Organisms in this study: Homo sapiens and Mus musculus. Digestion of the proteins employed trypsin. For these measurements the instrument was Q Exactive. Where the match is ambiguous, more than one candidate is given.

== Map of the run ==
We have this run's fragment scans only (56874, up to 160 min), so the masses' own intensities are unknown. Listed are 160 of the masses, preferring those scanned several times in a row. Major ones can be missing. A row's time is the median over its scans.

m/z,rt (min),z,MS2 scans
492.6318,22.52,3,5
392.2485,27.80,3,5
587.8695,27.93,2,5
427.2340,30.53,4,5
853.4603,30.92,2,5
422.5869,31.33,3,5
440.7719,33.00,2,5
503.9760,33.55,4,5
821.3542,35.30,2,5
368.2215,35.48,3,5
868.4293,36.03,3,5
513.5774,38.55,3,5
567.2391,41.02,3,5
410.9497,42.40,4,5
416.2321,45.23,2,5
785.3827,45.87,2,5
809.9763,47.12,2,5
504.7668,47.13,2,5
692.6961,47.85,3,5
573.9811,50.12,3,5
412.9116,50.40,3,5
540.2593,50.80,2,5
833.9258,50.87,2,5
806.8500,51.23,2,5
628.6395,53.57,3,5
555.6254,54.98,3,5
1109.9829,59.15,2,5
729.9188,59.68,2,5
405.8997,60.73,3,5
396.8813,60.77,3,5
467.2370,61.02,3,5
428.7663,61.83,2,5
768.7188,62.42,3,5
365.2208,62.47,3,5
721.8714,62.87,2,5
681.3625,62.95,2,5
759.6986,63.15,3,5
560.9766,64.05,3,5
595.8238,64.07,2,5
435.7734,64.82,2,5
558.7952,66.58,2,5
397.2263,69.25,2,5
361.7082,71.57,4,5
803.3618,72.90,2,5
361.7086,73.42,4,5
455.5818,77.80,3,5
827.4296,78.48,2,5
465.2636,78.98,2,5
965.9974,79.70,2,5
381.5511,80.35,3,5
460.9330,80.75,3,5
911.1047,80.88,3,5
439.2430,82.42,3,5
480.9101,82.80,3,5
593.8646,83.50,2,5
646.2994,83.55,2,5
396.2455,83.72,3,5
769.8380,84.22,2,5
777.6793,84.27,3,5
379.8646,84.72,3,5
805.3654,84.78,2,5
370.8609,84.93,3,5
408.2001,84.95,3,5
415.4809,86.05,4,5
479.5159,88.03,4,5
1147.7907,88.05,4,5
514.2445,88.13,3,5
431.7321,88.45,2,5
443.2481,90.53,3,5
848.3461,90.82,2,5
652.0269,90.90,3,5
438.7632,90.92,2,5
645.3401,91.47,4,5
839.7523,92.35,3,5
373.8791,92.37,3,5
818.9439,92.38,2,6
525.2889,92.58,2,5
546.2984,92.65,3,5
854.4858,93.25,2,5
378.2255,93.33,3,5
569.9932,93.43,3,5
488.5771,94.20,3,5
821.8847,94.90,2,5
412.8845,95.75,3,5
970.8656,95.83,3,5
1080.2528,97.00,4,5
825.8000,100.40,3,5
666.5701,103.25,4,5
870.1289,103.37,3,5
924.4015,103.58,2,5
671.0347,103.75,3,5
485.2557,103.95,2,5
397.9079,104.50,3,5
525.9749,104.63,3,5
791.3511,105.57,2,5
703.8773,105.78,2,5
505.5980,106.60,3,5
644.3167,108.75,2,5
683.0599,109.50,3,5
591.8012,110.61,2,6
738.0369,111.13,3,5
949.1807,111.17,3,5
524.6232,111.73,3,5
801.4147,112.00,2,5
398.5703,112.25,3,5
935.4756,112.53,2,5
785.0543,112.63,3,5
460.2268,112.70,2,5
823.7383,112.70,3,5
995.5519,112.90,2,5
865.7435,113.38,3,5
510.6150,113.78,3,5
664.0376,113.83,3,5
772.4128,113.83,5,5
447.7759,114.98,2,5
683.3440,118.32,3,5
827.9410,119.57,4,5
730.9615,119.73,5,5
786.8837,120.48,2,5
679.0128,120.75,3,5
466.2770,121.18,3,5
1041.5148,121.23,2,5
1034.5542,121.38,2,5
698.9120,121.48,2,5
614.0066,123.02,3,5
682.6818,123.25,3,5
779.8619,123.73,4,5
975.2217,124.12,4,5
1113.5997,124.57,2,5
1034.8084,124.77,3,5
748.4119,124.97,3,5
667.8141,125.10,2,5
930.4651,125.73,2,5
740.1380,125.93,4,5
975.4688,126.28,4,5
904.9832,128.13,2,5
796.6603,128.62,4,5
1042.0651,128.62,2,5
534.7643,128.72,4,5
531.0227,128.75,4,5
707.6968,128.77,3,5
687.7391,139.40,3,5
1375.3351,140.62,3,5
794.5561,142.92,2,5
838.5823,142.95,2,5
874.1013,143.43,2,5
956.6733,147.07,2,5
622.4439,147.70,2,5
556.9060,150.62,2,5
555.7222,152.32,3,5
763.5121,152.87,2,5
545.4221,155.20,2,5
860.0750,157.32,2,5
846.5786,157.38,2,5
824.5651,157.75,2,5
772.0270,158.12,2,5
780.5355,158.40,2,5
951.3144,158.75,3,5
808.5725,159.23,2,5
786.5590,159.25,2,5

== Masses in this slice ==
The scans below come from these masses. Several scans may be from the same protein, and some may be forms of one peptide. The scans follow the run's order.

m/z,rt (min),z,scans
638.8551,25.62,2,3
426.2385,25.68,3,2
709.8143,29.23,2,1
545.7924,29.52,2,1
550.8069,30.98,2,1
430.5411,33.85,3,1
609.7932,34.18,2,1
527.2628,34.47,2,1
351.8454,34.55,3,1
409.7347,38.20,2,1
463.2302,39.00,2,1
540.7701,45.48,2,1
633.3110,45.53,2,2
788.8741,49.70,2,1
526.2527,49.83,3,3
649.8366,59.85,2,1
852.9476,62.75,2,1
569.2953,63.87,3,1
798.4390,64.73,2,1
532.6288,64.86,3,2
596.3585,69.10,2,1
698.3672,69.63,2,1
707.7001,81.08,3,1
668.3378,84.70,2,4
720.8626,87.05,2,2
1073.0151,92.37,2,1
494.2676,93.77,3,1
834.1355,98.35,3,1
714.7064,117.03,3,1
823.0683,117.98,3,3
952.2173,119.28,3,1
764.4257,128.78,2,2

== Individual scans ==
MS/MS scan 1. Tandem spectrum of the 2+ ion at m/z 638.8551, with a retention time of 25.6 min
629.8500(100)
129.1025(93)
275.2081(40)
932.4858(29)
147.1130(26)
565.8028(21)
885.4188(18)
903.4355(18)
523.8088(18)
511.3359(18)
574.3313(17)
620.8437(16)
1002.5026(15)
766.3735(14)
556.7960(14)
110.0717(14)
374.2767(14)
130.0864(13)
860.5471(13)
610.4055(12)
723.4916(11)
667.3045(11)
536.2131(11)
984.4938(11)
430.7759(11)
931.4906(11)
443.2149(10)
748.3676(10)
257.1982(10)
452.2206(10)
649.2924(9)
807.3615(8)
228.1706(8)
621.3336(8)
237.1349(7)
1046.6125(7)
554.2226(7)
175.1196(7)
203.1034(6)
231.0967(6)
Fragment assignments: 147.1130 [y1], 275.2081 [y2], 374.2767 [y3], 511.3359 [y4], 610.4055 [y5], 723.4916 [y6], 860.5471 [y7], 430.7759 [y7++], 1046.6125 [y9], 523.8088 [y9++], 574.3313 [y10++], 231.0967 [b2], 554.2226 [b5], 667.3045 [b6], 766.3735 [b7], 903.4355 [b8], 452.2206 [b8++], 1002.5026 [b9], 565.8028 [b10++], 129.1025 [y1-H2O], 130.0864 [y1-NH3], 257.1982 [y2-H2O], 536.2131 [b5-H2O], 649.2924 [b6-H2O], 748.3676 [b7-H2O], 885.4188 [b8-H2O], 443.2149 [b8-H2O++], 984.4938 [b9-H2O], 556.7960 [b10-H2O++], 203.1034 [a2], 629.8500 [precursor-H2O++], 228.1706 [int. VK], 237.1349 [int. VH], 110.0717 [imm H]
Candidate sequences:
1. ETGEHLVHVKK: secure
Source protein: Filamin-A (FLNA, P21333)

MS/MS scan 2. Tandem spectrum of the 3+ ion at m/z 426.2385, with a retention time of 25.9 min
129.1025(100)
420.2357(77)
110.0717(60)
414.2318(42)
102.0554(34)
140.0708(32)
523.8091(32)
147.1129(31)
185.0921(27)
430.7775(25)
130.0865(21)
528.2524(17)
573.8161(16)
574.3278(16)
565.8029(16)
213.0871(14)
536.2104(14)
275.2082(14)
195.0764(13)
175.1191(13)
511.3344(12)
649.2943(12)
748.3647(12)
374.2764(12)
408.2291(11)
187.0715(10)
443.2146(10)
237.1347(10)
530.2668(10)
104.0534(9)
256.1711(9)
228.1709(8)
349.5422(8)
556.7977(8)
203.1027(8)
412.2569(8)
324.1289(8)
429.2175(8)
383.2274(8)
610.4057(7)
Same neutral mass as scan 1, in a different charge state and at about the same time. Recurring here: scan 1's y1, y2, y3, y4, y5, y7++, y9++ and y10++.
Fragment assignments: 147.1129 [y1], 275.2082 [y2], 374.2764 [y3], 511.3344 [y4], 256.1711 [y4++], 610.4057 [y5], 430.7775 [y7++], 523.8091 [y9++], 349.5422 [y9+++], 574.3278 [y10++], 383.2274 [y10+++], 565.8029 [b10++], 129.1025 [y1-H2O], 130.0865 [y1-NH3], 213.0871 [b2-H2O], 536.2104 [b5-H2O], 649.2943 [b6-H2O], 748.3647 [b7-H2O], 443.2146 [b8-H2O++], 556.7977 [b10-H2O++], 102.0554 [a1], 203.1027 [a2], 420.2357 [precursor-H2O+++], 187.0715 [int. GE], 228.1709 [int. VK], 237.1347 [int. VH], 324.1289 [int. GEH], 110.0717 [imm H]
Candidate sequences:
1. ETGEHLVHVKK: secure
Source protein: Filamin-A (FLNA, P21333)

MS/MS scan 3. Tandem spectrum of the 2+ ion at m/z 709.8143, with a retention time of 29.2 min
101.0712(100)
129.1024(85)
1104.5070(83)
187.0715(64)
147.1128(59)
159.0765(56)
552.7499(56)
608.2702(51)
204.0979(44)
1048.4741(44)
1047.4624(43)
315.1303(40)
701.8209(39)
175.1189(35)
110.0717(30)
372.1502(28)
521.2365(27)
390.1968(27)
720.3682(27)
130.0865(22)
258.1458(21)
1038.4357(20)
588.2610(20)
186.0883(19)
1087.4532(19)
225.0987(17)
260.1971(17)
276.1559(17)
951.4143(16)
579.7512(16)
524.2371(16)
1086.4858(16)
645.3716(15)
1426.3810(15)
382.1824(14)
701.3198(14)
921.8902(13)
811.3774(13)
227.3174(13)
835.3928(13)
Fragment assignments: 147.1128 [y1], 276.1559 [y2], 390.1968 [y3], 521.2365 [y4], 720.3682 [y6], 835.3928 [y7], 1047.4624 [y9], 524.2371 [y9++], 1104.5070 [y10], 552.7499 [y10++], 187.0715 [b2], 315.1303 [b3], 372.1502 [b4], 129.1024 [y1-H2O], 130.0865 [y1-NH3], 258.1458 [y2-H2O], 1086.4858 [y10-H2O], 1087.4532 [y10-NH3], 608.2702 [y11-NH3++], 159.0765 [a2], 186.0883 [int. QG], 101.0712 [imm Q], 1048.4741 [y9 iso1]
Candidate sequences:
1. DAQGPDDAKMNEK: secure
Source protein: Sister chromatid cohesion protein PDS5 homolog B (PDS5B, Q9NTI5)

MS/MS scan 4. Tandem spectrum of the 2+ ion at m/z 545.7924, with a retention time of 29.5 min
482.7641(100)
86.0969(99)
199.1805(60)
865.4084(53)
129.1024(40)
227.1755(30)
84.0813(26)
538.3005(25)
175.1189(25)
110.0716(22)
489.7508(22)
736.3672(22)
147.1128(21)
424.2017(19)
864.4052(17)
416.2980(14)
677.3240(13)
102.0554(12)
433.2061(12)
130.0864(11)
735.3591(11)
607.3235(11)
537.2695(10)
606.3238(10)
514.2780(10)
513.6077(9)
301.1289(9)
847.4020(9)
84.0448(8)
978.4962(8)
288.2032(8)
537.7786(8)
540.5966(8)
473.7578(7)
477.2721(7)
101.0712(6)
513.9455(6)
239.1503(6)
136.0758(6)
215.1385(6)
Fragment assignments: 175.1189 [y1], 477.2721 [y4], 606.3238 [y5], 735.3591 [y6], 864.4052 [y7], 227.1755 [b2], 424.2017 [y7-NH3++], 199.1805 [a2], 537.2695 [precursor-NH3++], 84.0448 [imm E-H2O], 84.0813 [imm K-NH3], 86.0969 [imm L/I], 102.0554 [imm E]
Candidate sequences:
1. LLEEESSKR: secure
Source protein: Switch-associated protein 70 (SWAP70, Q9UH65)

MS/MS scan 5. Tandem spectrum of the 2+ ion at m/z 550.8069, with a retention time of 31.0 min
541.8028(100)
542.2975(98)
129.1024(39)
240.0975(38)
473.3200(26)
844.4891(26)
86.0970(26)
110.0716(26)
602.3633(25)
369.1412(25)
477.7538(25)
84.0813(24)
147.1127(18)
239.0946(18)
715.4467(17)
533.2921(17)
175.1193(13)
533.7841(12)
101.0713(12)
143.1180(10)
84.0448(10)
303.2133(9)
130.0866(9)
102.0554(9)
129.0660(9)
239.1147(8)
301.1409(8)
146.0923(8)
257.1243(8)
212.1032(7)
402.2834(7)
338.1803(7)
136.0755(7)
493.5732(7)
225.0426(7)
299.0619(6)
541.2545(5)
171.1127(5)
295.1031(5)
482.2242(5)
Fragment assignments: 147.1127 [y1], 303.2133 [y2], 402.2834 [y3], 473.3200 [y4], 602.3633 [y5], 715.4467 [y6], 844.4891 [y7], 257.1243 [b2], 477.7538 [b8++], 129.1024 [y1-H2O], 130.0866 [y1-NH3], 239.1147 [b2-H2O], 240.0975 [b2-NH3], 369.1412 [b3-NH3], 482.2242 [b4-NH3], 101.0713 [a1], 541.8028 [precursor-H2O++], 542.2975 [precursor-NH3++], 143.1180 [int. AV-CO], 171.1127 [int. AV], 84.0448 [imm E-H2O], 84.0813 [imm K-NH3], 86.0970 [imm L/I], 102.0554 [imm E]
Candidate sequences:
1. QQELEAVRK: secure
Source protein: Switch-associated protein 70 (SWAP70, Q9UH65)

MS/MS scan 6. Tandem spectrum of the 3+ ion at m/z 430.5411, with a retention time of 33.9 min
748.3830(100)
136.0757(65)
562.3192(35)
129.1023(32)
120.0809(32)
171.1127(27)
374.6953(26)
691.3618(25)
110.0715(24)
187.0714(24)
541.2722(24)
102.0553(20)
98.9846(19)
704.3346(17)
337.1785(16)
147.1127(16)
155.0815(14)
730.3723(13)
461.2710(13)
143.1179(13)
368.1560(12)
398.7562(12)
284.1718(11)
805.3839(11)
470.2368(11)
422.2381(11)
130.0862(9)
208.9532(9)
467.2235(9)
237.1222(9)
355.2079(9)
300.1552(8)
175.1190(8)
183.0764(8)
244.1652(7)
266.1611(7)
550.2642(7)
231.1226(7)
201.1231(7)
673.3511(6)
Fragment assignments: 147.1127 [y1], 284.1718 [y2], 355.2079 [y3], 470.2368 [y4], 541.2722 [y5], 704.3346 [y6], 805.3839 [y7], 129.1023 [y1-H2O], 130.0862 [y1-NH3], 266.1611 [y2-H2O], 183.0764 [b2-NH3], 368.1560 [b4-H2O], 467.2235 [b5-H2O], 102.0553 [imm E], 110.0715 [imm H], 136.0757 [imm Y]
Candidate sequences:
1. QAGEVTYADAHK: secure
Source protein: Serine/arginine-rich splicing factor 6 (SRSF6, Q13247) (or a close relative)

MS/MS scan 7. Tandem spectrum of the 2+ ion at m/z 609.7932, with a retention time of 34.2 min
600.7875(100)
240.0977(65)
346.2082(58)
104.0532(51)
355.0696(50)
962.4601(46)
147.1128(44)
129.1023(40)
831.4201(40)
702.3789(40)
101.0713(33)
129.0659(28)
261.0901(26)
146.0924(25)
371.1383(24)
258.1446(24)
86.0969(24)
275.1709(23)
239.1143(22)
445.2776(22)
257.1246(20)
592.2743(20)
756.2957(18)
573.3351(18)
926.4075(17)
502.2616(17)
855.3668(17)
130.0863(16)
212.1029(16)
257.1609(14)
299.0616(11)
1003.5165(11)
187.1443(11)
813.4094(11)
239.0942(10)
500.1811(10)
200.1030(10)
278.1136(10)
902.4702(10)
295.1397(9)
Fragment assignments: 147.1128 [y1], 275.1709 [y2], 346.2082 [y3], 445.2776 [y4], 573.3351 [y5], 702.3789 [y6], 831.4201 [y7], 962.4601 [y8], 257.1246 [b2], 129.1023 [y1-H2O], 130.0863 [y1-NH3], 257.1609 [y2-H2O], 258.1446 [y2-NH3], 813.4094 [y7-H2O], 239.1143 [b2-H2O], 240.0977 [b2-NH3], 371.1383 [b3-NH3], 500.1811 [b4-NH3], 756.2957 [b6-H2O], 855.3668 [b7-H2O], 926.4075 [b8-H2O], 101.0713 [a1], 600.7875 [precursor-H2O++], 200.1030 [int. AQ], 261.0901 [int. ME], 104.0532 [imm M]
Candidate sequences:
1. QQMEEQVAQK: secure
Source protein: Switch-associated protein 70 (SWAP70, Q9UH65)

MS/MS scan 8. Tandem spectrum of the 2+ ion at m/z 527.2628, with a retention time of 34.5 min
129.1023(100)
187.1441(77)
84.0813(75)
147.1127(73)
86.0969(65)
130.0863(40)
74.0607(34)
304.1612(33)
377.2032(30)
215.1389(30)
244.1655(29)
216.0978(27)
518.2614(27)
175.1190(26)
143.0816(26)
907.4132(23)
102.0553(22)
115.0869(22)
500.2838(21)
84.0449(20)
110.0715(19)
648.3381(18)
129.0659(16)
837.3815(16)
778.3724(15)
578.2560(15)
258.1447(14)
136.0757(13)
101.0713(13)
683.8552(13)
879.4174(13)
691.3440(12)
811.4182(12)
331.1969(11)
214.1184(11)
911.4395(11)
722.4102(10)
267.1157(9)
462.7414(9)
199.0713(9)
Fragment assignments: 147.1127 [y1], 462.7414 [y7++], 578.2560 [b4], 691.3440 [b5], 778.3724 [b6], 907.4132 [b7], 129.1023 [y1-H2O], 130.0863 [y1-NH3], 258.1447 [y2-H2O], 102.0553 [a1], 879.4174 [a7], 518.2614 [precursor-H2O++], 84.0449 [imm E-H2O], 84.0813 [imm K-NH3], 86.0969 [imm L/I], 136.0757 [imm Y]
Candidate sequences:
1. ERYELSEK: secure
Source protein: KN motif and ankyrin repeat domain-containing protein 1 (KANK1, Q14678)

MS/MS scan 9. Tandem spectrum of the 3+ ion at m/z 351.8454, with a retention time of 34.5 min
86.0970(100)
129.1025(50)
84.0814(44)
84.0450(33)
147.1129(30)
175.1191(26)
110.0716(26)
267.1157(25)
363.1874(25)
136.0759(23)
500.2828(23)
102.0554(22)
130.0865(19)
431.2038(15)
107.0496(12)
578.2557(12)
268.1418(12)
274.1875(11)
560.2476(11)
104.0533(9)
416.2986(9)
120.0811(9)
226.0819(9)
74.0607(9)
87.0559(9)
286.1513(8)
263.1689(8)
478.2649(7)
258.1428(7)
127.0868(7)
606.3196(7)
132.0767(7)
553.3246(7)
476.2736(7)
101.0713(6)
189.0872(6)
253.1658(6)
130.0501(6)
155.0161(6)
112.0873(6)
Fragment assignments: 147.1129 [y1], 74.0607 [y1++], 363.1874 [y3], 476.2736 [y4], 286.1513 [b2], 578.2557 [b4], 129.1025 [y1-H2O], 130.0865 [y1-NH3], 258.1428 [y2-H2O], 268.1418 [b2-H2O], 431.2038 [b3-H2O], 560.2476 [b4-H2O], 102.0554 [a1], 84.0450 [imm E-H2O], 84.0814 [imm K-NH3], 86.0970 [imm L/I], 112.0873 [imm R-NH3], 136.0759 [imm Y]
Candidate sequences:
1. ERYELSEK: secure
Source protein: KN motif and ankyrin repeat domain-containing protein 1 (KANK1, Q14678)

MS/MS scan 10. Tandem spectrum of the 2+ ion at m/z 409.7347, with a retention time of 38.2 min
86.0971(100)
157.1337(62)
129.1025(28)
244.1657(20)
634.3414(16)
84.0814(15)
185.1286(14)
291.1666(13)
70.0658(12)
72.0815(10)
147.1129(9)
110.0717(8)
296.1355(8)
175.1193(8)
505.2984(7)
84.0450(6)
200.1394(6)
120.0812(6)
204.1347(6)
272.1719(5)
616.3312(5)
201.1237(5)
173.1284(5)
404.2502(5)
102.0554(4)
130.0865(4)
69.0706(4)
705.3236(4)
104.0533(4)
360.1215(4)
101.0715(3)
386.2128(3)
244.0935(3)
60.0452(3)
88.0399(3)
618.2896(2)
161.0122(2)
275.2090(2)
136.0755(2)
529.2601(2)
Fragment assignments: 147.1129 [y1], 204.1347 [y2], 291.1666 [y3], 404.2502 [y4], 505.2984 [y5], 634.3414 [y6], 185.1286 [b2], 129.1025 [y1-H2O], 130.0865 [y1-NH3], 616.3312 [y6-H2O], 157.1337 [a2], 173.1284 [int. LS-CO], 201.1237 [int. LS], 60.0452 [imm S], 84.0450 [imm E-H2O], 84.0814 [imm K-NH3], 86.0971 [imm L/I], 102.0554 [imm E]
Candidate sequences:
1. AIETLSGK: secure
Source protein: Insulin-like growth factor 2 mRNA-binding protein 2 (IGF2BP2, Q9Y6M1)

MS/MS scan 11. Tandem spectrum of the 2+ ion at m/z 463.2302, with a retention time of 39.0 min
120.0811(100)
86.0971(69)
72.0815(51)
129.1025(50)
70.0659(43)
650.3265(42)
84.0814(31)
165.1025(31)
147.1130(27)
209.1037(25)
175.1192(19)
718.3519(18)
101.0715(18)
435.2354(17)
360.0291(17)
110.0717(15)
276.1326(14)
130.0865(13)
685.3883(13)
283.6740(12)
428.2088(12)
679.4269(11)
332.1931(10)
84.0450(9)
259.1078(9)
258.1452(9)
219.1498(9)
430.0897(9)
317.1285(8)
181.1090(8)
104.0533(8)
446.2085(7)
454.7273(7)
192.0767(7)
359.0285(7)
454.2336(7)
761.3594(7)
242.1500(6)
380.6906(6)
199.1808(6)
Fragment assignments: 175.1192 [y1], 435.2354 [y3], 650.3265 [y5], 276.1326 [b2], 761.3594 [y6-NH3], 380.6906 [y6-H2O++], 259.1078 [b2-NH3], 454.2336 [precursor-H2O++], 70.0659 [imm P], 84.0450 [imm Q-NH3], 101.0715 [imm Q], 120.0811 [imm F]
Candidate sequences:
1. FQSQPYR: favoured
Source protein: Tetratricopeptide repeat protein 4 (TTC4, O95801), if the peptide is right

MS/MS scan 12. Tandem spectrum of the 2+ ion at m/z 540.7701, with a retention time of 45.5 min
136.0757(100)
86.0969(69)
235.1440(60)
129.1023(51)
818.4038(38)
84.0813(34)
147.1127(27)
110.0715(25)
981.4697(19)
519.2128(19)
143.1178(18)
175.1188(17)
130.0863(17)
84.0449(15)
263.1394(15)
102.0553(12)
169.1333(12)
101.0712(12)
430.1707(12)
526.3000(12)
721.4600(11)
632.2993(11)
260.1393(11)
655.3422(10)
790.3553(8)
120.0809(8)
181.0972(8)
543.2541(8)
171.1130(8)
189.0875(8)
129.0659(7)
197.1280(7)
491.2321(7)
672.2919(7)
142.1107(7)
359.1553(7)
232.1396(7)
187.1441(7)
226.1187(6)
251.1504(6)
Fragment assignments: 147.1127 [y1], 526.3000 [y4], 655.3422 [y5], 818.4038 [y6], 981.4697 [y7], 491.2321 [y7++], 263.1394 [b2], 129.1023 [y1-H2O], 130.0863 [y1-NH3], 235.1440 [a2], 251.1504 [int. HL], 430.1707 [int. YEH], 543.2541 [int. YEHL], 84.0449 [imm E-H2O], 84.0813 [imm K-NH3], 86.0969 [imm L/I], 102.0553 [imm E], 110.0715 [imm H], 136.0757 [imm Y]
Candidate sequences:
1. VYYEHLEK: secure
Source protein: Small subunit processome component 20 homolog (UTP20, O75691)

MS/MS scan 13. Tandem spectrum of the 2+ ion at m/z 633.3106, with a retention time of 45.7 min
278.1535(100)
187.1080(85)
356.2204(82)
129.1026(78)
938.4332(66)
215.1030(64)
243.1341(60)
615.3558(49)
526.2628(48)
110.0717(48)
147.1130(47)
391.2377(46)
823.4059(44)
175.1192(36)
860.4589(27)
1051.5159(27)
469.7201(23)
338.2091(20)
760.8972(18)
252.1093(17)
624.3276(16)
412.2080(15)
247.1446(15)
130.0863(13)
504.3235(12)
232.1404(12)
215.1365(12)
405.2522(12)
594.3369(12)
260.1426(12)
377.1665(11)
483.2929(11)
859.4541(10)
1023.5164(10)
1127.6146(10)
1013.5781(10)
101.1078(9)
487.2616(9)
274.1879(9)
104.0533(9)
Fragment assignments: 147.1130 [y1], 594.3369 [y4], 823.4059 [y7], 412.2080 [y7++], 938.4332 [y8], 469.7201 [y8++], 1051.5159 [y9], 526.2628 [y9++], 215.1030 [b2], 129.1026 [y1-H2O], 130.0863 [y1-NH3], 187.1080 [a2], 101.1078 [imm K]
Candidate sequences:
1. DVIDGGDQYRK: secure
Source protein: Mitochondrial ribonuclease P catalytic subunit (PRORP, O15091)

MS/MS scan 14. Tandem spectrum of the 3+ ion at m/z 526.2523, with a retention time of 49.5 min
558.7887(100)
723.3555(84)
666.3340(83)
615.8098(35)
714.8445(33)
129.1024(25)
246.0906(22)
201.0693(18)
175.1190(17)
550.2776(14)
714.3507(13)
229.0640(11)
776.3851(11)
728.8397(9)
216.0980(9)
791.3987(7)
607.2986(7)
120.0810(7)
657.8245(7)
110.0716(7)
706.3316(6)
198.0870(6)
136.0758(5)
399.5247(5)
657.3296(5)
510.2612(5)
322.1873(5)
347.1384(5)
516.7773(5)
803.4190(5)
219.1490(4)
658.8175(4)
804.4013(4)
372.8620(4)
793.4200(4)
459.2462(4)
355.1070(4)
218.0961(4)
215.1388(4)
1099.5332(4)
Fragment assignments: 175.1190 [y1], 322.1873 [y2], 459.2462 [y3], 776.3851 [y6], 510.2612 [y8++], 558.7887 [y9++], 615.8098 [y10++], 666.3340 [y11++], 723.3555 [y12++], 246.0906 [b2], 347.1384 [b3], 1099.5332 [y9-NH3], 550.2776 [y9-NH3++], 607.2986 [y10-NH3++], 657.3296 [y11-H2O++], 657.8245 [y11-NH3++], 714.3507 [y12-H2O++], 714.8445 [y12-NH3++], 229.0640 [b2-NH3], 218.0961 [a2], 198.0870 [int. NT-H2O], 216.0980 [int. NT], 110.0716 [imm H], 120.0810 [imm F], 136.0758 [imm Y]
Candidate sequences:
1. MNTNPSRGPYHFR: secure
Source protein: Large ribosomal subunit protein uL13 (RPL13A, P40429)

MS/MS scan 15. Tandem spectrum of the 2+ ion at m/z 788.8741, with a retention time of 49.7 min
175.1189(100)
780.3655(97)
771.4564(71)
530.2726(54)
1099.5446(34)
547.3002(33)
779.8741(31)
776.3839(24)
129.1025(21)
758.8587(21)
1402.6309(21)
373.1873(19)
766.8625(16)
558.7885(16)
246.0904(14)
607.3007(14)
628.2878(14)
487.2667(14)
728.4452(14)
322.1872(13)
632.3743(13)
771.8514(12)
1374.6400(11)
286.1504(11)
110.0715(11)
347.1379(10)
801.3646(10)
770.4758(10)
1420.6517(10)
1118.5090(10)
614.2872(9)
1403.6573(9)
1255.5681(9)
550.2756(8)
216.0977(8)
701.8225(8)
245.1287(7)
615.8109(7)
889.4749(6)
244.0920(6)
The same neutral mass as scan 14, at another charge and at about the same time. Shared peaks include scan 14's b2, b3, y1, y2, y6, y9++ and y10++.
Fragment assignments: 175.1189 [y1], 322.1872 [y2], 776.3839 [y6], 558.7885 [y9++], 615.8109 [y10++], 246.0904 [b2], 347.1379 [b3], 801.3646 [b7], 1118.5090 [b10], 1255.5681 [b11], 628.2878 [b11++], 1402.6309 [b12], 701.8225 [b12++], 1099.5446 [y9-NH3], 550.2756 [y9-NH3++], 607.3007 [y10-NH3++], 1374.6400 [a12], 779.8741 [precursor-H2O++], 780.3655 [precursor-NH3++], 216.0977 [int. NT], 110.0715 [imm H]
Candidate sequences:
1. MNTNPSRGPYHFR: secure
Source protein: Large ribosomal subunit protein uL13 (RPL13A, P40429)

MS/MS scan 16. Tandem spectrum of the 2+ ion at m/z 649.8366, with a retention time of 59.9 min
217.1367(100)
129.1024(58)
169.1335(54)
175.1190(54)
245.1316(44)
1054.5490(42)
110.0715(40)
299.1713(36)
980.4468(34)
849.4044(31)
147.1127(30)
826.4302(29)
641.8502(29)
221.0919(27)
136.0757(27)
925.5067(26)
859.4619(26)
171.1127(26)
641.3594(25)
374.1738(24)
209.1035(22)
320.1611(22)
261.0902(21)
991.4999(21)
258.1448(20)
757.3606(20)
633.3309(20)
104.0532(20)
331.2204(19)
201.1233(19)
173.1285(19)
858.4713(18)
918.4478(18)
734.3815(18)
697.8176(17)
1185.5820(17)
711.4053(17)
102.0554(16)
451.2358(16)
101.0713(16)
Fragment assignments: 147.1127 [y1], 711.4053 [y6], 826.4302 [y7], 925.5067 [y8], 1054.5490 [y9], 1185.5820 [y10], 245.1316 [b2], 374.1738 [b3], 129.1024 [y1-H2O], 217.1367 [a2], 102.0554 [imm E], 104.0532 [imm M], 136.0757 [imm Y]
Candidate sequences:
1. IMEVDYSVSKK: secure
Source protein: Insulin-like growth factor 2 mRNA-binding protein 2 (IGF2BP2, Q9Y6M1)

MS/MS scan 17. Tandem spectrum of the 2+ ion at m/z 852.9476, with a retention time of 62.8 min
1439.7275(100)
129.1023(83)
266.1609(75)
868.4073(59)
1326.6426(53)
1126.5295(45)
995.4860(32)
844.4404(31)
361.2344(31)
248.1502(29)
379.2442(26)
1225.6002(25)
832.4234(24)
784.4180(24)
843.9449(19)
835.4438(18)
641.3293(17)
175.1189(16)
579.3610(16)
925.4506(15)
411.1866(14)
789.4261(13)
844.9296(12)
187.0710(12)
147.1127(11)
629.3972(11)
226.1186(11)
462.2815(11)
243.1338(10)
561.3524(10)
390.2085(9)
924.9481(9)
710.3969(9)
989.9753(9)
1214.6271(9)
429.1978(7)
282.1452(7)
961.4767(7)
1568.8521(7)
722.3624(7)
Fragment assignments: 175.1189 [y1], 390.2085 [y4], 832.4234 [y8], 995.4860 [y9], 1126.5295 [y10], 1225.6002 [y11], 1326.6426 [y12], 1439.7275 [y13], 784.4180 [y14++], 266.1609 [b2], 379.2442 [b3], 579.3610 [b5], 710.3969 [b6], 248.1502 [b2-H2O], 361.2344 [b3-H2O], 462.2815 [b4-H2O], 561.3524 [b5-H2O], 843.9449 [precursor-H2O++], 844.4404 [precursor-NH3++]
Candidate sequences:
1. HKLTVMYSQINGASR: secure
Source protein: E3 ubiquitin/ISG15 ligase TRIM25 (TRIM25, Q14258)

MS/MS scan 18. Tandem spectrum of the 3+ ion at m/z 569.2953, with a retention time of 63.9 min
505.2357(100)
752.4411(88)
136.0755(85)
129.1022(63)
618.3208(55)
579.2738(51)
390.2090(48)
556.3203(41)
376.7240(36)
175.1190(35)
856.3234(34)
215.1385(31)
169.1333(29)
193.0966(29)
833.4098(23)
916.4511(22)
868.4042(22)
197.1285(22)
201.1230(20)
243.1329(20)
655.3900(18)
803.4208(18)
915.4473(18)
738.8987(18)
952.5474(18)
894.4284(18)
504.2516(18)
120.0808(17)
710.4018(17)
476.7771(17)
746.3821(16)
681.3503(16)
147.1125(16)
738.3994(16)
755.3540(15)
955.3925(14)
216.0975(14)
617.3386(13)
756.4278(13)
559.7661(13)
Compared with scan 17, this peptide measures about 0.98 Da heavier. Shared peaks include that scan's b6, y1 and y4. Moved by the same mass: scan 17's y8 to 833.4098.
Fragment assignments: 175.1190 [y1], 390.2090 [y4], 505.2357 [y5], 618.3208 [y6], 746.3821 [y7], 833.4098 [y8], 710.4018 [b6], 216.0975 [int. GAS], 136.0755 [imm Y]
Candidate sequences:
1. HKLTVMYSQIN(+0.98)GASR: probable
Source protein: E3 ubiquitin/ISG15 ligase TRIM25 (TRIM25, Q14258)

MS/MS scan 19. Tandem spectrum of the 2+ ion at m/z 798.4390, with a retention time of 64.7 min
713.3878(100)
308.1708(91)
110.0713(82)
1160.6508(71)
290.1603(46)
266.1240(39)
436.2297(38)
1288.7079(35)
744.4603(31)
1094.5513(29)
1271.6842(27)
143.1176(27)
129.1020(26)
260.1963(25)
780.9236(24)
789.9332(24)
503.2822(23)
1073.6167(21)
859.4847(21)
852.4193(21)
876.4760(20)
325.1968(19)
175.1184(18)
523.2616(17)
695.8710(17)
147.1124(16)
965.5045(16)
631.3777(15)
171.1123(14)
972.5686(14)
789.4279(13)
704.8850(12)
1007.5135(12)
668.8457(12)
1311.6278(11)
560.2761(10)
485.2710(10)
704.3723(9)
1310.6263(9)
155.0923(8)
Fragment assignments: 147.1124 [y1], 260.1963 [y2], 503.2822 [y4], 631.3777 [y5], 744.4603 [y6], 859.4847 [y7], 972.5686 [y8], 1073.6167 [y9], 1160.6508 [y10], 1288.7079 [y11], 713.3878 [y12++], 171.1123 [b2], 308.1708 [b3], 436.2297 [b4], 523.2616 [b5], 852.4193 [b8], 965.5045 [b9], 668.8457 [b12++], 129.1020 [y1-H2O], 485.2710 [y4-H2O], 1271.6842 [y11-NH3], 290.1603 [b3-H2O], 143.1176 [a2], 789.4279 [precursor-H2O++], 789.9332 [precursor-NH3++], 266.1240 [int. HQ], 110.0713 [imm H]
Candidate sequences:
1. GIHQSTIDLKNELK: secure
Source protein: E3 ubiquitin/ISG15 ligase TRIM25 (TRIM25, Q14258)
Apparently also in the isolation window: GLNSESMTEETLKR [z=2] - 175.1184 [y1], 876.4760 [y7], 1007.5135 [y8], 1094.5513 [y9], 1310.6263 [y11]

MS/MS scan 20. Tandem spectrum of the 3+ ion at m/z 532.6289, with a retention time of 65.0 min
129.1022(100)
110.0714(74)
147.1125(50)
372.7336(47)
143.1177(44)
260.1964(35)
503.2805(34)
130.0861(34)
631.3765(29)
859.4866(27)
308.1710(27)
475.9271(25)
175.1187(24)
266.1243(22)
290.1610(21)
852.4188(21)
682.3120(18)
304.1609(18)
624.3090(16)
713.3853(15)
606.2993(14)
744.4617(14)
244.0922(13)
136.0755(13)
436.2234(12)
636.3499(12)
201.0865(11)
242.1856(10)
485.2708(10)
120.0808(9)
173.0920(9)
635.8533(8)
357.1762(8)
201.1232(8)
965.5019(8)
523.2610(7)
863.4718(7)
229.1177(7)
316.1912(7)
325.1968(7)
Same neutral mass as scan 19, at another charge and at about the same time. Recurring here: scan 19's b9, y1, y2, y4, y5, y6, y7 and y12++.
Fragment assignments: 147.1125 [y1], 260.1964 [y2], 503.2805 [y4], 631.3765 [y5], 316.1912 [y5++], 744.4617 [y6], 372.7336 [y6++], 859.4866 [y7], 713.3853 [y12++], 475.9271 [y12+++], 308.1710 [b3], 523.2610 [b5], 624.3090 [b6], 852.4188 [b8], 965.5019 [b9], 129.1022 [y1-H2O], 130.0861 [y1-NH3], 242.1856 [y2-H2O], 485.2708 [y4-H2O], 635.8533 [y11-H2O++], 636.3499 [y11-NH3++], 290.1610 [b3-H2O], 606.2993 [b6-H2O], 143.1177 [a2], 201.1232 [int. ID-CO], 229.1177 [int. ID], 244.0922 [int. NE], 266.1243 [int. HQ], 357.1762 [int. NEL], 110.0714 [imm H]
Candidate sequences:
1. GIHQSTIDLKNELK: secure
Source protein: E3 ubiquitin/ISG15 ligase TRIM25 (TRIM25, Q14258)

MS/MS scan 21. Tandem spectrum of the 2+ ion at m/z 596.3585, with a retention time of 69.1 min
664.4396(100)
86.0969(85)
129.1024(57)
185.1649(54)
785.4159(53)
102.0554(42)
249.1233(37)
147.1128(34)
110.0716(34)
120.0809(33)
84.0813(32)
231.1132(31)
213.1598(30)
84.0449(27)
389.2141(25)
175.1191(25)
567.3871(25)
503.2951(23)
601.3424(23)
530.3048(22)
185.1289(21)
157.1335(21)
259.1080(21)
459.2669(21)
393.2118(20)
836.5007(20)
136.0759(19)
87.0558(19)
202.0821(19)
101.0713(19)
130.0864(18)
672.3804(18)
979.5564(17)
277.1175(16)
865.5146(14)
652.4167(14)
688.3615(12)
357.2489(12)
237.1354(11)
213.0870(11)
Fragment assignments: 147.1128 [y1], 567.3871 [y5], 664.4396 [y6], 865.5146 [y8], 979.5564 [y9], 213.1598 [b2], 129.1024 [y1-H2O], 130.0864 [y1-NH3], 185.1649 [a2], 84.0813 [imm K-NH3], 86.0969 [imm L/I], 87.0558 [imm N]
Candidate sequences:
1. VLNSNPPPIIK: secure
Source protein: Nucleoporin NDC1 (NDC1, Q9BTX1)

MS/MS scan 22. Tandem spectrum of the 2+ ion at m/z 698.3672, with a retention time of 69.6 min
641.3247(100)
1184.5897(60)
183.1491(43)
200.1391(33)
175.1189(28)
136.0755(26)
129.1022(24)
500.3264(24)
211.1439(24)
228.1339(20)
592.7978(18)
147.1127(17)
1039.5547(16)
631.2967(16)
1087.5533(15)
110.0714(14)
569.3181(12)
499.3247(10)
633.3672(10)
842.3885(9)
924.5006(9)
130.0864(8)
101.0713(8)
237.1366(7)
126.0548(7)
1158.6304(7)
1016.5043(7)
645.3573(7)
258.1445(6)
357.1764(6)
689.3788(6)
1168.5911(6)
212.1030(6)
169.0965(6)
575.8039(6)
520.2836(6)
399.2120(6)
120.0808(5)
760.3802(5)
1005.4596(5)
Fragment assignments: 147.1127 [y1], 1039.5547 [y9], 520.2836 [y9++], 1168.5911 [y10], 228.1339 [b2], 357.1764 [b3], 129.1022 [y1-H2O], 130.0864 [y1-NH3], 258.1445 [y2-H2O], 924.5006 [y8-H2O], 200.1391 [a2], 110.0714 [imm H], 120.0808 [imm F]
Candidate sequences:
1. NIEPTHAPFIEK: probable
Source protein: Microtubule-actin cross-linking factor 1, isoforms 1/2/3/4/5 (MACF1, Q9UPN3)
Apparently also in the isolation window: LPPAQQDEIIDR [z=2] - 175.1189 [y1], 211.1439 [b2], 645.3573 [y5], 760.3802 [y6], 1016.5043 [y8], 1184.5897 [y10]

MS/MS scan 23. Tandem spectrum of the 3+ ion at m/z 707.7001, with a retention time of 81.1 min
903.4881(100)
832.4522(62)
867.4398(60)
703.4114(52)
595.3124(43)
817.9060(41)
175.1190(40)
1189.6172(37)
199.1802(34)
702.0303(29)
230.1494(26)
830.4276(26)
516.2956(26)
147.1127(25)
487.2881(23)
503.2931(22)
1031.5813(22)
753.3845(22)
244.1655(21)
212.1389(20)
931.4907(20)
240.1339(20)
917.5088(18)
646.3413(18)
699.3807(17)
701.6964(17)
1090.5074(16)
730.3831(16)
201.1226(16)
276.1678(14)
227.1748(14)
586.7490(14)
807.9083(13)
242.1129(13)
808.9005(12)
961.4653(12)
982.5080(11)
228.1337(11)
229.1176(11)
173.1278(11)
Fragment assignments: 175.1190 [y1], 276.1678 [y2], 503.2931 [y4], 703.4114 [y6], 832.4522 [y7], 903.4881 [y8], 1031.5813 [y9], 516.2956 [y9++], 646.3413 [y11++], 753.3845 [y13++], 817.9060 [y14++], 867.4398 [y15++], 931.4907 [y16++], 487.2881 [b5], 830.4276 [b8], 961.4653 [b9], 1090.5074 [b10], 808.9005 [y14-H2O++], 242.1129 [b3-H2O], 701.6964 [precursor-H2O+++], 702.0303 [precursor-NH3+++], 173.1278 [int. SL-CO], 201.1226 [int. SL], 212.1389 [int. TK-H2O], 228.1337 [int. QV], 229.1176 [int. VE], 230.1494 [int. TK]
Candidate sequences:
1. ASTKVEVDMEKAESLQVTR: secure
Source protein: Vesicle-fusing ATPase (NSF, P46459)

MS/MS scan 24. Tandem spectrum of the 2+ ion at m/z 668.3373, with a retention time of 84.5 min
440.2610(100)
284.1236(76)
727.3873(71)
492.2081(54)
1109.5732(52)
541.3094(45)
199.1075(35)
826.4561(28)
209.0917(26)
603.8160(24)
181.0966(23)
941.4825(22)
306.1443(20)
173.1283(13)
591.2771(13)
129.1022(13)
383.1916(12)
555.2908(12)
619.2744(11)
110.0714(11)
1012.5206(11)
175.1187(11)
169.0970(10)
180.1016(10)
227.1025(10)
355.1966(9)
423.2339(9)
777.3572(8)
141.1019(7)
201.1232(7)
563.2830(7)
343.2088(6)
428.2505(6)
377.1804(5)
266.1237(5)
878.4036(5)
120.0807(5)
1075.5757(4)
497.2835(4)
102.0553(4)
Fragment assignments: 175.1187 [y1], 343.2088 [y3], 440.2610 [y4], 541.3094 [y5], 727.3873 [y6], 826.4561 [y7], 941.4825 [y8], 1012.5206 [y9], 1109.5732 [y10], 555.2908 [y10++], 603.8160 [y11++], 227.1025 [b2], 423.2339 [y4-NH3], 355.1966 [y6-H2O++], 209.0917 [b2-H2O], 306.1443 [b3-H2O], 377.1804 [b4-H2O], 492.2081 [b5-H2O], 591.2771 [b6-H2O], 777.3572 [b7-H2O], 878.4036 [b8-H2O], 102.0553 [a1], 199.1075 [a2], 141.1019 [int. PA-CO], 169.0970 [int. PA], 284.1236 [int. PAD], 383.1916 [int. PADV]
Candidate sequences:
1. EPPADVWTPPAR: secure
Source protein: E3 ubiquitin/ISG15 ligase TRIM25 (TRIM25, Q14258)

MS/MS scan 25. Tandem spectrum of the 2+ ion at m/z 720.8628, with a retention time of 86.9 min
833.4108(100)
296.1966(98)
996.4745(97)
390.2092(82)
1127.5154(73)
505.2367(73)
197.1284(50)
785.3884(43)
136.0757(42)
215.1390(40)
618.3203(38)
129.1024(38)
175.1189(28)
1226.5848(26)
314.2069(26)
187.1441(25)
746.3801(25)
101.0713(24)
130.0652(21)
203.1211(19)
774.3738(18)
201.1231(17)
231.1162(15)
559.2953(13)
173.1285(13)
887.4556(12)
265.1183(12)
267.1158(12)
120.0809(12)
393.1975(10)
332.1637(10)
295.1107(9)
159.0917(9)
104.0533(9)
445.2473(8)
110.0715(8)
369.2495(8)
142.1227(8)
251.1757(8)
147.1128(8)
Relative to scan 18, this peptide measures about 265.15 Da lighter. Shared peaks include that scan's y1, y4, y5, y6, y7 and y8. Moved by the same mass: scan 18's b6 to 445.2473 (b4 here).
Fragment assignments: 175.1189 [y1], 390.2092 [y4], 505.2367 [y5], 618.3203 [y6], 746.3801 [y7], 833.4108 [y8], 996.4745 [y9], 1127.5154 [y10], 1226.5848 [y11], 215.1390 [b2], 314.2069 [b3], 445.2473 [b4], 197.1284 [b2-H2O], 296.1966 [b3-H2O], 187.1441 [a2], 173.1285 [int. TV-CO], 201.1231 [int. TV], 203.1211 [int. VM-CO], 231.1162 [int. VM], 267.1158 [int. MY-CO], 295.1107 [int. MY], 332.1637 [int. TVM], 101.0713 [imm Q], 104.0533 [imm M], 136.0757 [imm Y]
Candidate sequences:
1. LTVMYSQIN(+0.98)GASR: secure
Source protein: E3 ubiquitin/ISG15 ligase TRIM25 (TRIM25, Q14258)

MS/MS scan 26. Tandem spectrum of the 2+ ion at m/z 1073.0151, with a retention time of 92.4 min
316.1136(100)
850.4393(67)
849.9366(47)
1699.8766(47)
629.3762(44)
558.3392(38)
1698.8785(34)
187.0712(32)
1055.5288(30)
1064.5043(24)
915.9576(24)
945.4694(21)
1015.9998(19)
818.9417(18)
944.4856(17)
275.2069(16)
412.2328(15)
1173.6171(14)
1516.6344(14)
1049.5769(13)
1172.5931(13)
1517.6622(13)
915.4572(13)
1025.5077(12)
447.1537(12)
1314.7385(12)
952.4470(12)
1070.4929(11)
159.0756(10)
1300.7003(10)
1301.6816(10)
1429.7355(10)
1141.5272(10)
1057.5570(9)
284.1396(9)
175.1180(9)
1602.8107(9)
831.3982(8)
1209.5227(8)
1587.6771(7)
Fragment assignments: 275.2069 [y2], 558.3392 [y4], 629.3762 [y5], 944.4856 [y8], 1057.5570 [y9], 1172.5931 [y10], 1300.7003 [y11], 1429.7355 [y12], 1698.8785 [y15], 849.9366 [y15++], 915.4572 [y16++], 187.0712 [b2], 316.1136 [b3], 447.1537 [b4], 1516.6344 [b14], 1587.6771 [b15], 159.0756 [a2], 1064.5043 [precursor-NH3++], 284.1396 [int. PW], 412.2328 [int. PWK], 850.4393 [y15++ iso1], 915.9576 [y16++ iso1], 1699.8766 [y15 iso1]
Candidate sequences:
1. DAEMPATEKDLAEDAPWKK: secure
Source protein: Filamin-A (FLNA, P21333)

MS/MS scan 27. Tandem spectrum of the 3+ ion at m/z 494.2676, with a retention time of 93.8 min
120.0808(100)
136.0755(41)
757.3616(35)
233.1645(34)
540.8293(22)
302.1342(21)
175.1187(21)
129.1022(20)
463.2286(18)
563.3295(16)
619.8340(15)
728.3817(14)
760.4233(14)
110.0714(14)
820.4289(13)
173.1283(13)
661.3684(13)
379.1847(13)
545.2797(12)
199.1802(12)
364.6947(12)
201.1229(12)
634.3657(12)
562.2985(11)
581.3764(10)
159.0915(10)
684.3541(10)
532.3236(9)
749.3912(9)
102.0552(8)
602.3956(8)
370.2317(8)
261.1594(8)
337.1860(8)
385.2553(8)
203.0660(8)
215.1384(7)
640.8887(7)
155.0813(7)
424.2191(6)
Fragment assignments: 175.1187 [y1], 385.2553 [y3], 532.3236 [y4], 661.3684 [y5], 760.4233 [y6], 619.8340 [y10++], 820.4289 [b7], 102.0552 [imm E], 120.0808 [imm F], 136.0755 [imm Y]
Candidate sequences:
1. NKVDTYVEFPLR: probable
Source protein: Ubiquitin carboxyl-terminal hydrolase 3 (USP3, Q9Y6I4)

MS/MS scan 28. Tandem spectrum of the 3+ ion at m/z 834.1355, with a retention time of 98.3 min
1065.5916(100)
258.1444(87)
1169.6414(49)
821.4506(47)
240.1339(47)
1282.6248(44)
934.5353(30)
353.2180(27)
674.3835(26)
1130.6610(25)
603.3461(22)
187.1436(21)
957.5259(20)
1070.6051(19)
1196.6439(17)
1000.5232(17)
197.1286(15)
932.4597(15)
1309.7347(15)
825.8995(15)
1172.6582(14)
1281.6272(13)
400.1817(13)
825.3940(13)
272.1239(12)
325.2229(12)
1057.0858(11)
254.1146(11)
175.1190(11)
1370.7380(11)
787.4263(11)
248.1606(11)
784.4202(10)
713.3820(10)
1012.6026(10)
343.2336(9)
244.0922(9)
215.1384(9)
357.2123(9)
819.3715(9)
Fragment assignments: 248.1606 [y2], 603.3461 [y6], 674.3835 [y7], 821.4506 [y8], 934.5353 [y9], 1130.6610 [y11], 1065.5916 [y20++], 1172.6582 [y22++], 258.1444 [b3], 1012.6026 [b9], 1370.7380 [b13], 343.2336 [y3-H2O], 1057.0858 [y20-NH3++], 240.1339 [b3-H2O], 353.2180 [b4-H2O], 187.1436 [int. TI-CO], 197.1286 [int. PV], 215.1384 [int. TI], 254.1146 [int. PSS-H2O], 272.1239 [int. PSS]
Candidate sequences:
1. GVTIPYRPKPSSSPVIFAGGQLTK: probable
Source protein: Poly(rC) binding protein 2 (Pcbp2, A0A2R8VI25, Mus musculus)

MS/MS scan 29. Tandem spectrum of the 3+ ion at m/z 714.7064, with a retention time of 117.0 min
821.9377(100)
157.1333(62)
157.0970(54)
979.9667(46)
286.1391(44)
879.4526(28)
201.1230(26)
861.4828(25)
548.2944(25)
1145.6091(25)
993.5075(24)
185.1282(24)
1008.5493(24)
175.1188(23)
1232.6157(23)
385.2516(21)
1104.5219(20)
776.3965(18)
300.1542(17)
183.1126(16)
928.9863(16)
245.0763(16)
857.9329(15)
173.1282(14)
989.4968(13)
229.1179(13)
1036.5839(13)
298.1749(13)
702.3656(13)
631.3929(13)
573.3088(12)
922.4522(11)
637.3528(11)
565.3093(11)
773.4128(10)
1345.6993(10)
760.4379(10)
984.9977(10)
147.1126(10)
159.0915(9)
Fragment assignments: 175.1188 [y1], 565.3093 [y4], 702.3656 [y5], 989.4968 [y7], 1104.5219 [y8], 1232.6157 [y9], 1345.6993 [y10], 773.4128 [y12++], 821.9377 [y13++], 879.4526 [y14++], 928.9863 [y15++], 993.5075 [y16++], 157.0970 [b2], 286.1391 [b3], 984.9977 [y16-NH3++], 173.1282 [int. SL-CO], 183.1126 [int. SL-H2O], 201.1230 [int. SL], 229.1179 [int. VE], 298.1749 [int. PSL], 159.0915 [imm W]
Candidate sequences:
1. GVEVDPSLIKDTWHQVYR: secure
Source protein: Dynamin-like GTPase OPA1, mitochondrial (OPA1, O60313)

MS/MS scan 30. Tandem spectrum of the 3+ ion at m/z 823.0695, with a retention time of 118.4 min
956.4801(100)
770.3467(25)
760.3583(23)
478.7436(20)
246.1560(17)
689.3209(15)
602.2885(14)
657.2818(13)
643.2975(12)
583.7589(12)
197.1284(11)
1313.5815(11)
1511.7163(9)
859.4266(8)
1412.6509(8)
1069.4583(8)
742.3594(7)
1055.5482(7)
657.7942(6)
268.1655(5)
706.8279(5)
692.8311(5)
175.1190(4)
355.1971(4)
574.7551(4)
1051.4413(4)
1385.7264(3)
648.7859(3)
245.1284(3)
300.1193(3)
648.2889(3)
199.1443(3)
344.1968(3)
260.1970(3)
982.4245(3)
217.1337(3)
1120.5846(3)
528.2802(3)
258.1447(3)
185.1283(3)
Fragment assignments: 175.1190 [y1], 246.1560 [y2], 602.2885 [y6], 689.3209 [y7], 760.3583 [y8], 859.4266 [y9], 956.4801 [y10], 478.7436 [y10++], 1055.5482 [y11], 528.2802 [y11++], 770.3467 [b6], 982.4245 [b8], 1069.4583 [b9], 583.7589 [b10++], 1313.5815 [b11], 1412.6509 [b12], 706.8279 [b12++], 1511.7163 [b13], 1051.4413 [b9-H2O], 574.7551 [b10-H2O++], 648.2889 [b11-H2O++], 648.7859 [b11-NH3++], 197.1284 [int. VP], 199.1443 [int. VV], 217.1337 [int. PF-CO], 245.1284 [int. PF], 258.1447 [int. VAS], 268.1655 [int. PVA], 300.1193 [int. PDS], 344.1968 [int. PFV], 355.1971 [int. PVAS]
Candidate sequences:
1. FNEEHIPDSPFVVPVASPSGDAR: secure
Source protein: Filamin-A (FLNA, P21333)

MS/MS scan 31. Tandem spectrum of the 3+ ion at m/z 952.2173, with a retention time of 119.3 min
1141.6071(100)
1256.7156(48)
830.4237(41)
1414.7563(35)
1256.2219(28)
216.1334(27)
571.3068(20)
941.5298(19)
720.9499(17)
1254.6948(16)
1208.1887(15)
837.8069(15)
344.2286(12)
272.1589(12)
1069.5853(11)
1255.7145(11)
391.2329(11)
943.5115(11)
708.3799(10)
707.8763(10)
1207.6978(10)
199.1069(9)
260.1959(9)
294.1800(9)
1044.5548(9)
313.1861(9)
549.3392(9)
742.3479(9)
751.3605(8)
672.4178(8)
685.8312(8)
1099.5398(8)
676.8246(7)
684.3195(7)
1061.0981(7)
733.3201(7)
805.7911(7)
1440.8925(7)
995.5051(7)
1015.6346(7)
Fragment assignments: 260.1959 [y2], 941.5298 [y8], 1069.5853 [y10], 1414.7563 [y13], 707.8763 [y13++], 1061.0981 [y20++], 1207.6978 [y23++], 1256.2219 [y24++], 837.8069 [y24+++], 216.1334 [b2], 344.2286 [b3], 1015.6346 [b10], 1440.8925 [b14], 720.9499 [b14++], 199.1069 [b2-NH3], 294.1800 [int. PPV], 313.1861 [int. PSK], 391.2329 [int. PPPV], 708.3799 [y13++ iso1], 1256.7156 [y24++ iso1]
Candidate sequences:
1. SKKPPPVPALPSKLPTFGAPEQLVDLK: probable
Source protein: E3 ubiquitin/ISG15 ligase TRIM25 (TRIM25, Q14258)
Apparently also in the isolation window: VATPVDWKDGDSVMVLPTIPEEEAKK [z=3] - 272.1589 [b3], 830.4237 [y7], 943.5115 [y8], 1044.5548 [y9], 1141.6071 [y10], 1254.6948 [y11]

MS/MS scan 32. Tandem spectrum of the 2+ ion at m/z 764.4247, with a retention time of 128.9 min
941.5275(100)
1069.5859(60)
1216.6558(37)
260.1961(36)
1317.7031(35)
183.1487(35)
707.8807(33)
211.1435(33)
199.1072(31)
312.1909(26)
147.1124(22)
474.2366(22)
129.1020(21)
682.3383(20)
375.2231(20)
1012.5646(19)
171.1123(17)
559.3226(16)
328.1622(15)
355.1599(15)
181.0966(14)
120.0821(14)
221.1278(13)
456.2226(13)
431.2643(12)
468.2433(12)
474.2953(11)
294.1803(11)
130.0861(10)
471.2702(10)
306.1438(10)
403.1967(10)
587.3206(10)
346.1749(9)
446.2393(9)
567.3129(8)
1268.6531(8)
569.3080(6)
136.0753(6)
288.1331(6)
Relative to scan 31, this peptide measures about 1326.80 Da lighter. Recurring here: that scan's y2, y8, y10 and y13++.
Fragment assignments: 147.1124 [y1], 260.1961 [y2], 375.2231 [y3], 474.2953 [y4], 941.5275 [y8], 471.2702 [y8++], 1012.5646 [y9], 1069.5859 [y10], 1216.6558 [y11], 1317.7031 [y12], 707.8807 [y13++], 211.1435 [b2], 312.1909 [b3], 587.3206 [b6], 1268.6531 [b12], 129.1020 [y1-H2O], 130.0861 [y1-NH3], 294.1803 [b3-H2O], 569.3080 [b6-H2O], 183.1487 [a2], 559.3226 [a6], 171.1123 [int. PT-CO], 181.0966 [int. PT-H2O], 199.1072 [int. PT], 288.1331 [int. TFG-H2O], 306.1438 [int. TFG], 328.1622 [int. PTF-H2O], 346.1749 [int. PTF], 355.1599 [int. PEQ], 403.1967 [int. PTFG], 468.2433 [int. PEQL], 474.2366 [int. PTFGA], 567.3129 [int. PEQLV], 682.3383 [int. PEQLVD], 120.0821 [imm F]
Candidate sequences:
1. LPTFGAPEQLVDLK: secure
Source protein: E3 ubiquitin/ISG15 ligase TRIM25 (TRIM25, Q14258)

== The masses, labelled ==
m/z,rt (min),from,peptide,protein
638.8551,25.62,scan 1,ETGEHLVHVKK,FLNA
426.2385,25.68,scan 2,ETGEHLVHVKK,FLNA
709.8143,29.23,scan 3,DAQGPDDAKMNEK,PDS5B
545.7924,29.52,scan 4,LLEEESSKR,SWAP70
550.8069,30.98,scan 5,QQELEAVRK,SWAP70
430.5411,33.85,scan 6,QAGEVTYADAHK,SRSF6 (or a close relative)
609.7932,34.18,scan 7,QQMEEQVAQK,SWAP70
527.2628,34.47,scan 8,ERYELSEK,KANK1
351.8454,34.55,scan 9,ERYELSEK,KANK1
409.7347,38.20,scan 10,AIETLSGK,IGF2BP2
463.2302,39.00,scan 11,FQSQPYR (uncertain),"TTC4, if the peptide is right"
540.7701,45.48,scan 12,VYYEHLEK,UTP20
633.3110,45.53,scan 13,DVIDGGDQYRK,PRORP
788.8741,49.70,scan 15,MNTNPSRGPYHFR,RPL13A
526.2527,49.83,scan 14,MNTNPSRGPYHFR,RPL13A
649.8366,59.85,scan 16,IMEVDYSVSKK,IGF2BP2
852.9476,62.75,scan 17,HKLTVMYSQINGASR,TRIM25
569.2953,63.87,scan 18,HKLTVMYSQIN(+0.98)GASR,TRIM25
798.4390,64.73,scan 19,GIHQSTIDLKNELK,TRIM25
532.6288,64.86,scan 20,GIHQSTIDLKNELK,TRIM25
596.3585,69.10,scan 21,VLNSNPPPIIK,NDC1
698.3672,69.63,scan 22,NIEPTHAPFIEK,MACF1
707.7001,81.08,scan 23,ASTKVEVDMEKAESLQVTR,NSF
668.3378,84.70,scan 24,EPPADVWTPPAR,TRIM25
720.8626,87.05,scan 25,LTVMYSQIN(+0.98)GASR,TRIM25
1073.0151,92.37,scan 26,DAEMPATEKDLAEDAPWKK,FLNA
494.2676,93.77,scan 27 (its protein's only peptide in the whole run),NKVDTYVEFPLR,USP3 (rests on one peptide)
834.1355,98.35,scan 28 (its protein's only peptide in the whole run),GVTIPYRPKPSSSPVIFAGGQLTK,Pcbp2 (rests on one peptide)
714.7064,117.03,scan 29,GVEVDPSLIKDTWHQVYR,OPA1
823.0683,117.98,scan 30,FNEEHIPDSPFVVPVASPSGDAR,FLNA
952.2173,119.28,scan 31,SKKPPPVPALPSKLPTFGAPEQLVDLK,TRIM25
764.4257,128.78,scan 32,LPTFGAPEQLVDLK,TRIM25

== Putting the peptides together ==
- Scans 1, 2, 26 and 30: 3 peptides of Filamin-A (FLNA, P21333). These scans cover residues 25-43, 2015-2025 and 2311-2333 of its 2647 residues.
- Scans 4, 5 and 7: 3 peptides of Switch-associated protein 70 (SWAP70, Q9UH65). These scans cover residues 352-360, 399-408 and 453-461 of its 585 residues.
- Scans 10 and 16: 2 peptides of Insulin-like growth factor 2 mRNA-binding protein 2 (IGF2BP2, Q9Y6M1). These scans cover residues 54-61 and 68-78 of its 599 residues.
- Scans 17, 18, 19, 20, 24, 25, 31 and 32: 6 peptides of E3 ubiquitin/ISG15 ligase TRIM25 (TRIM25, Q14258). These scans cover residues 84-95, 204-218, 336-349 and 390-416 of its 630 residues.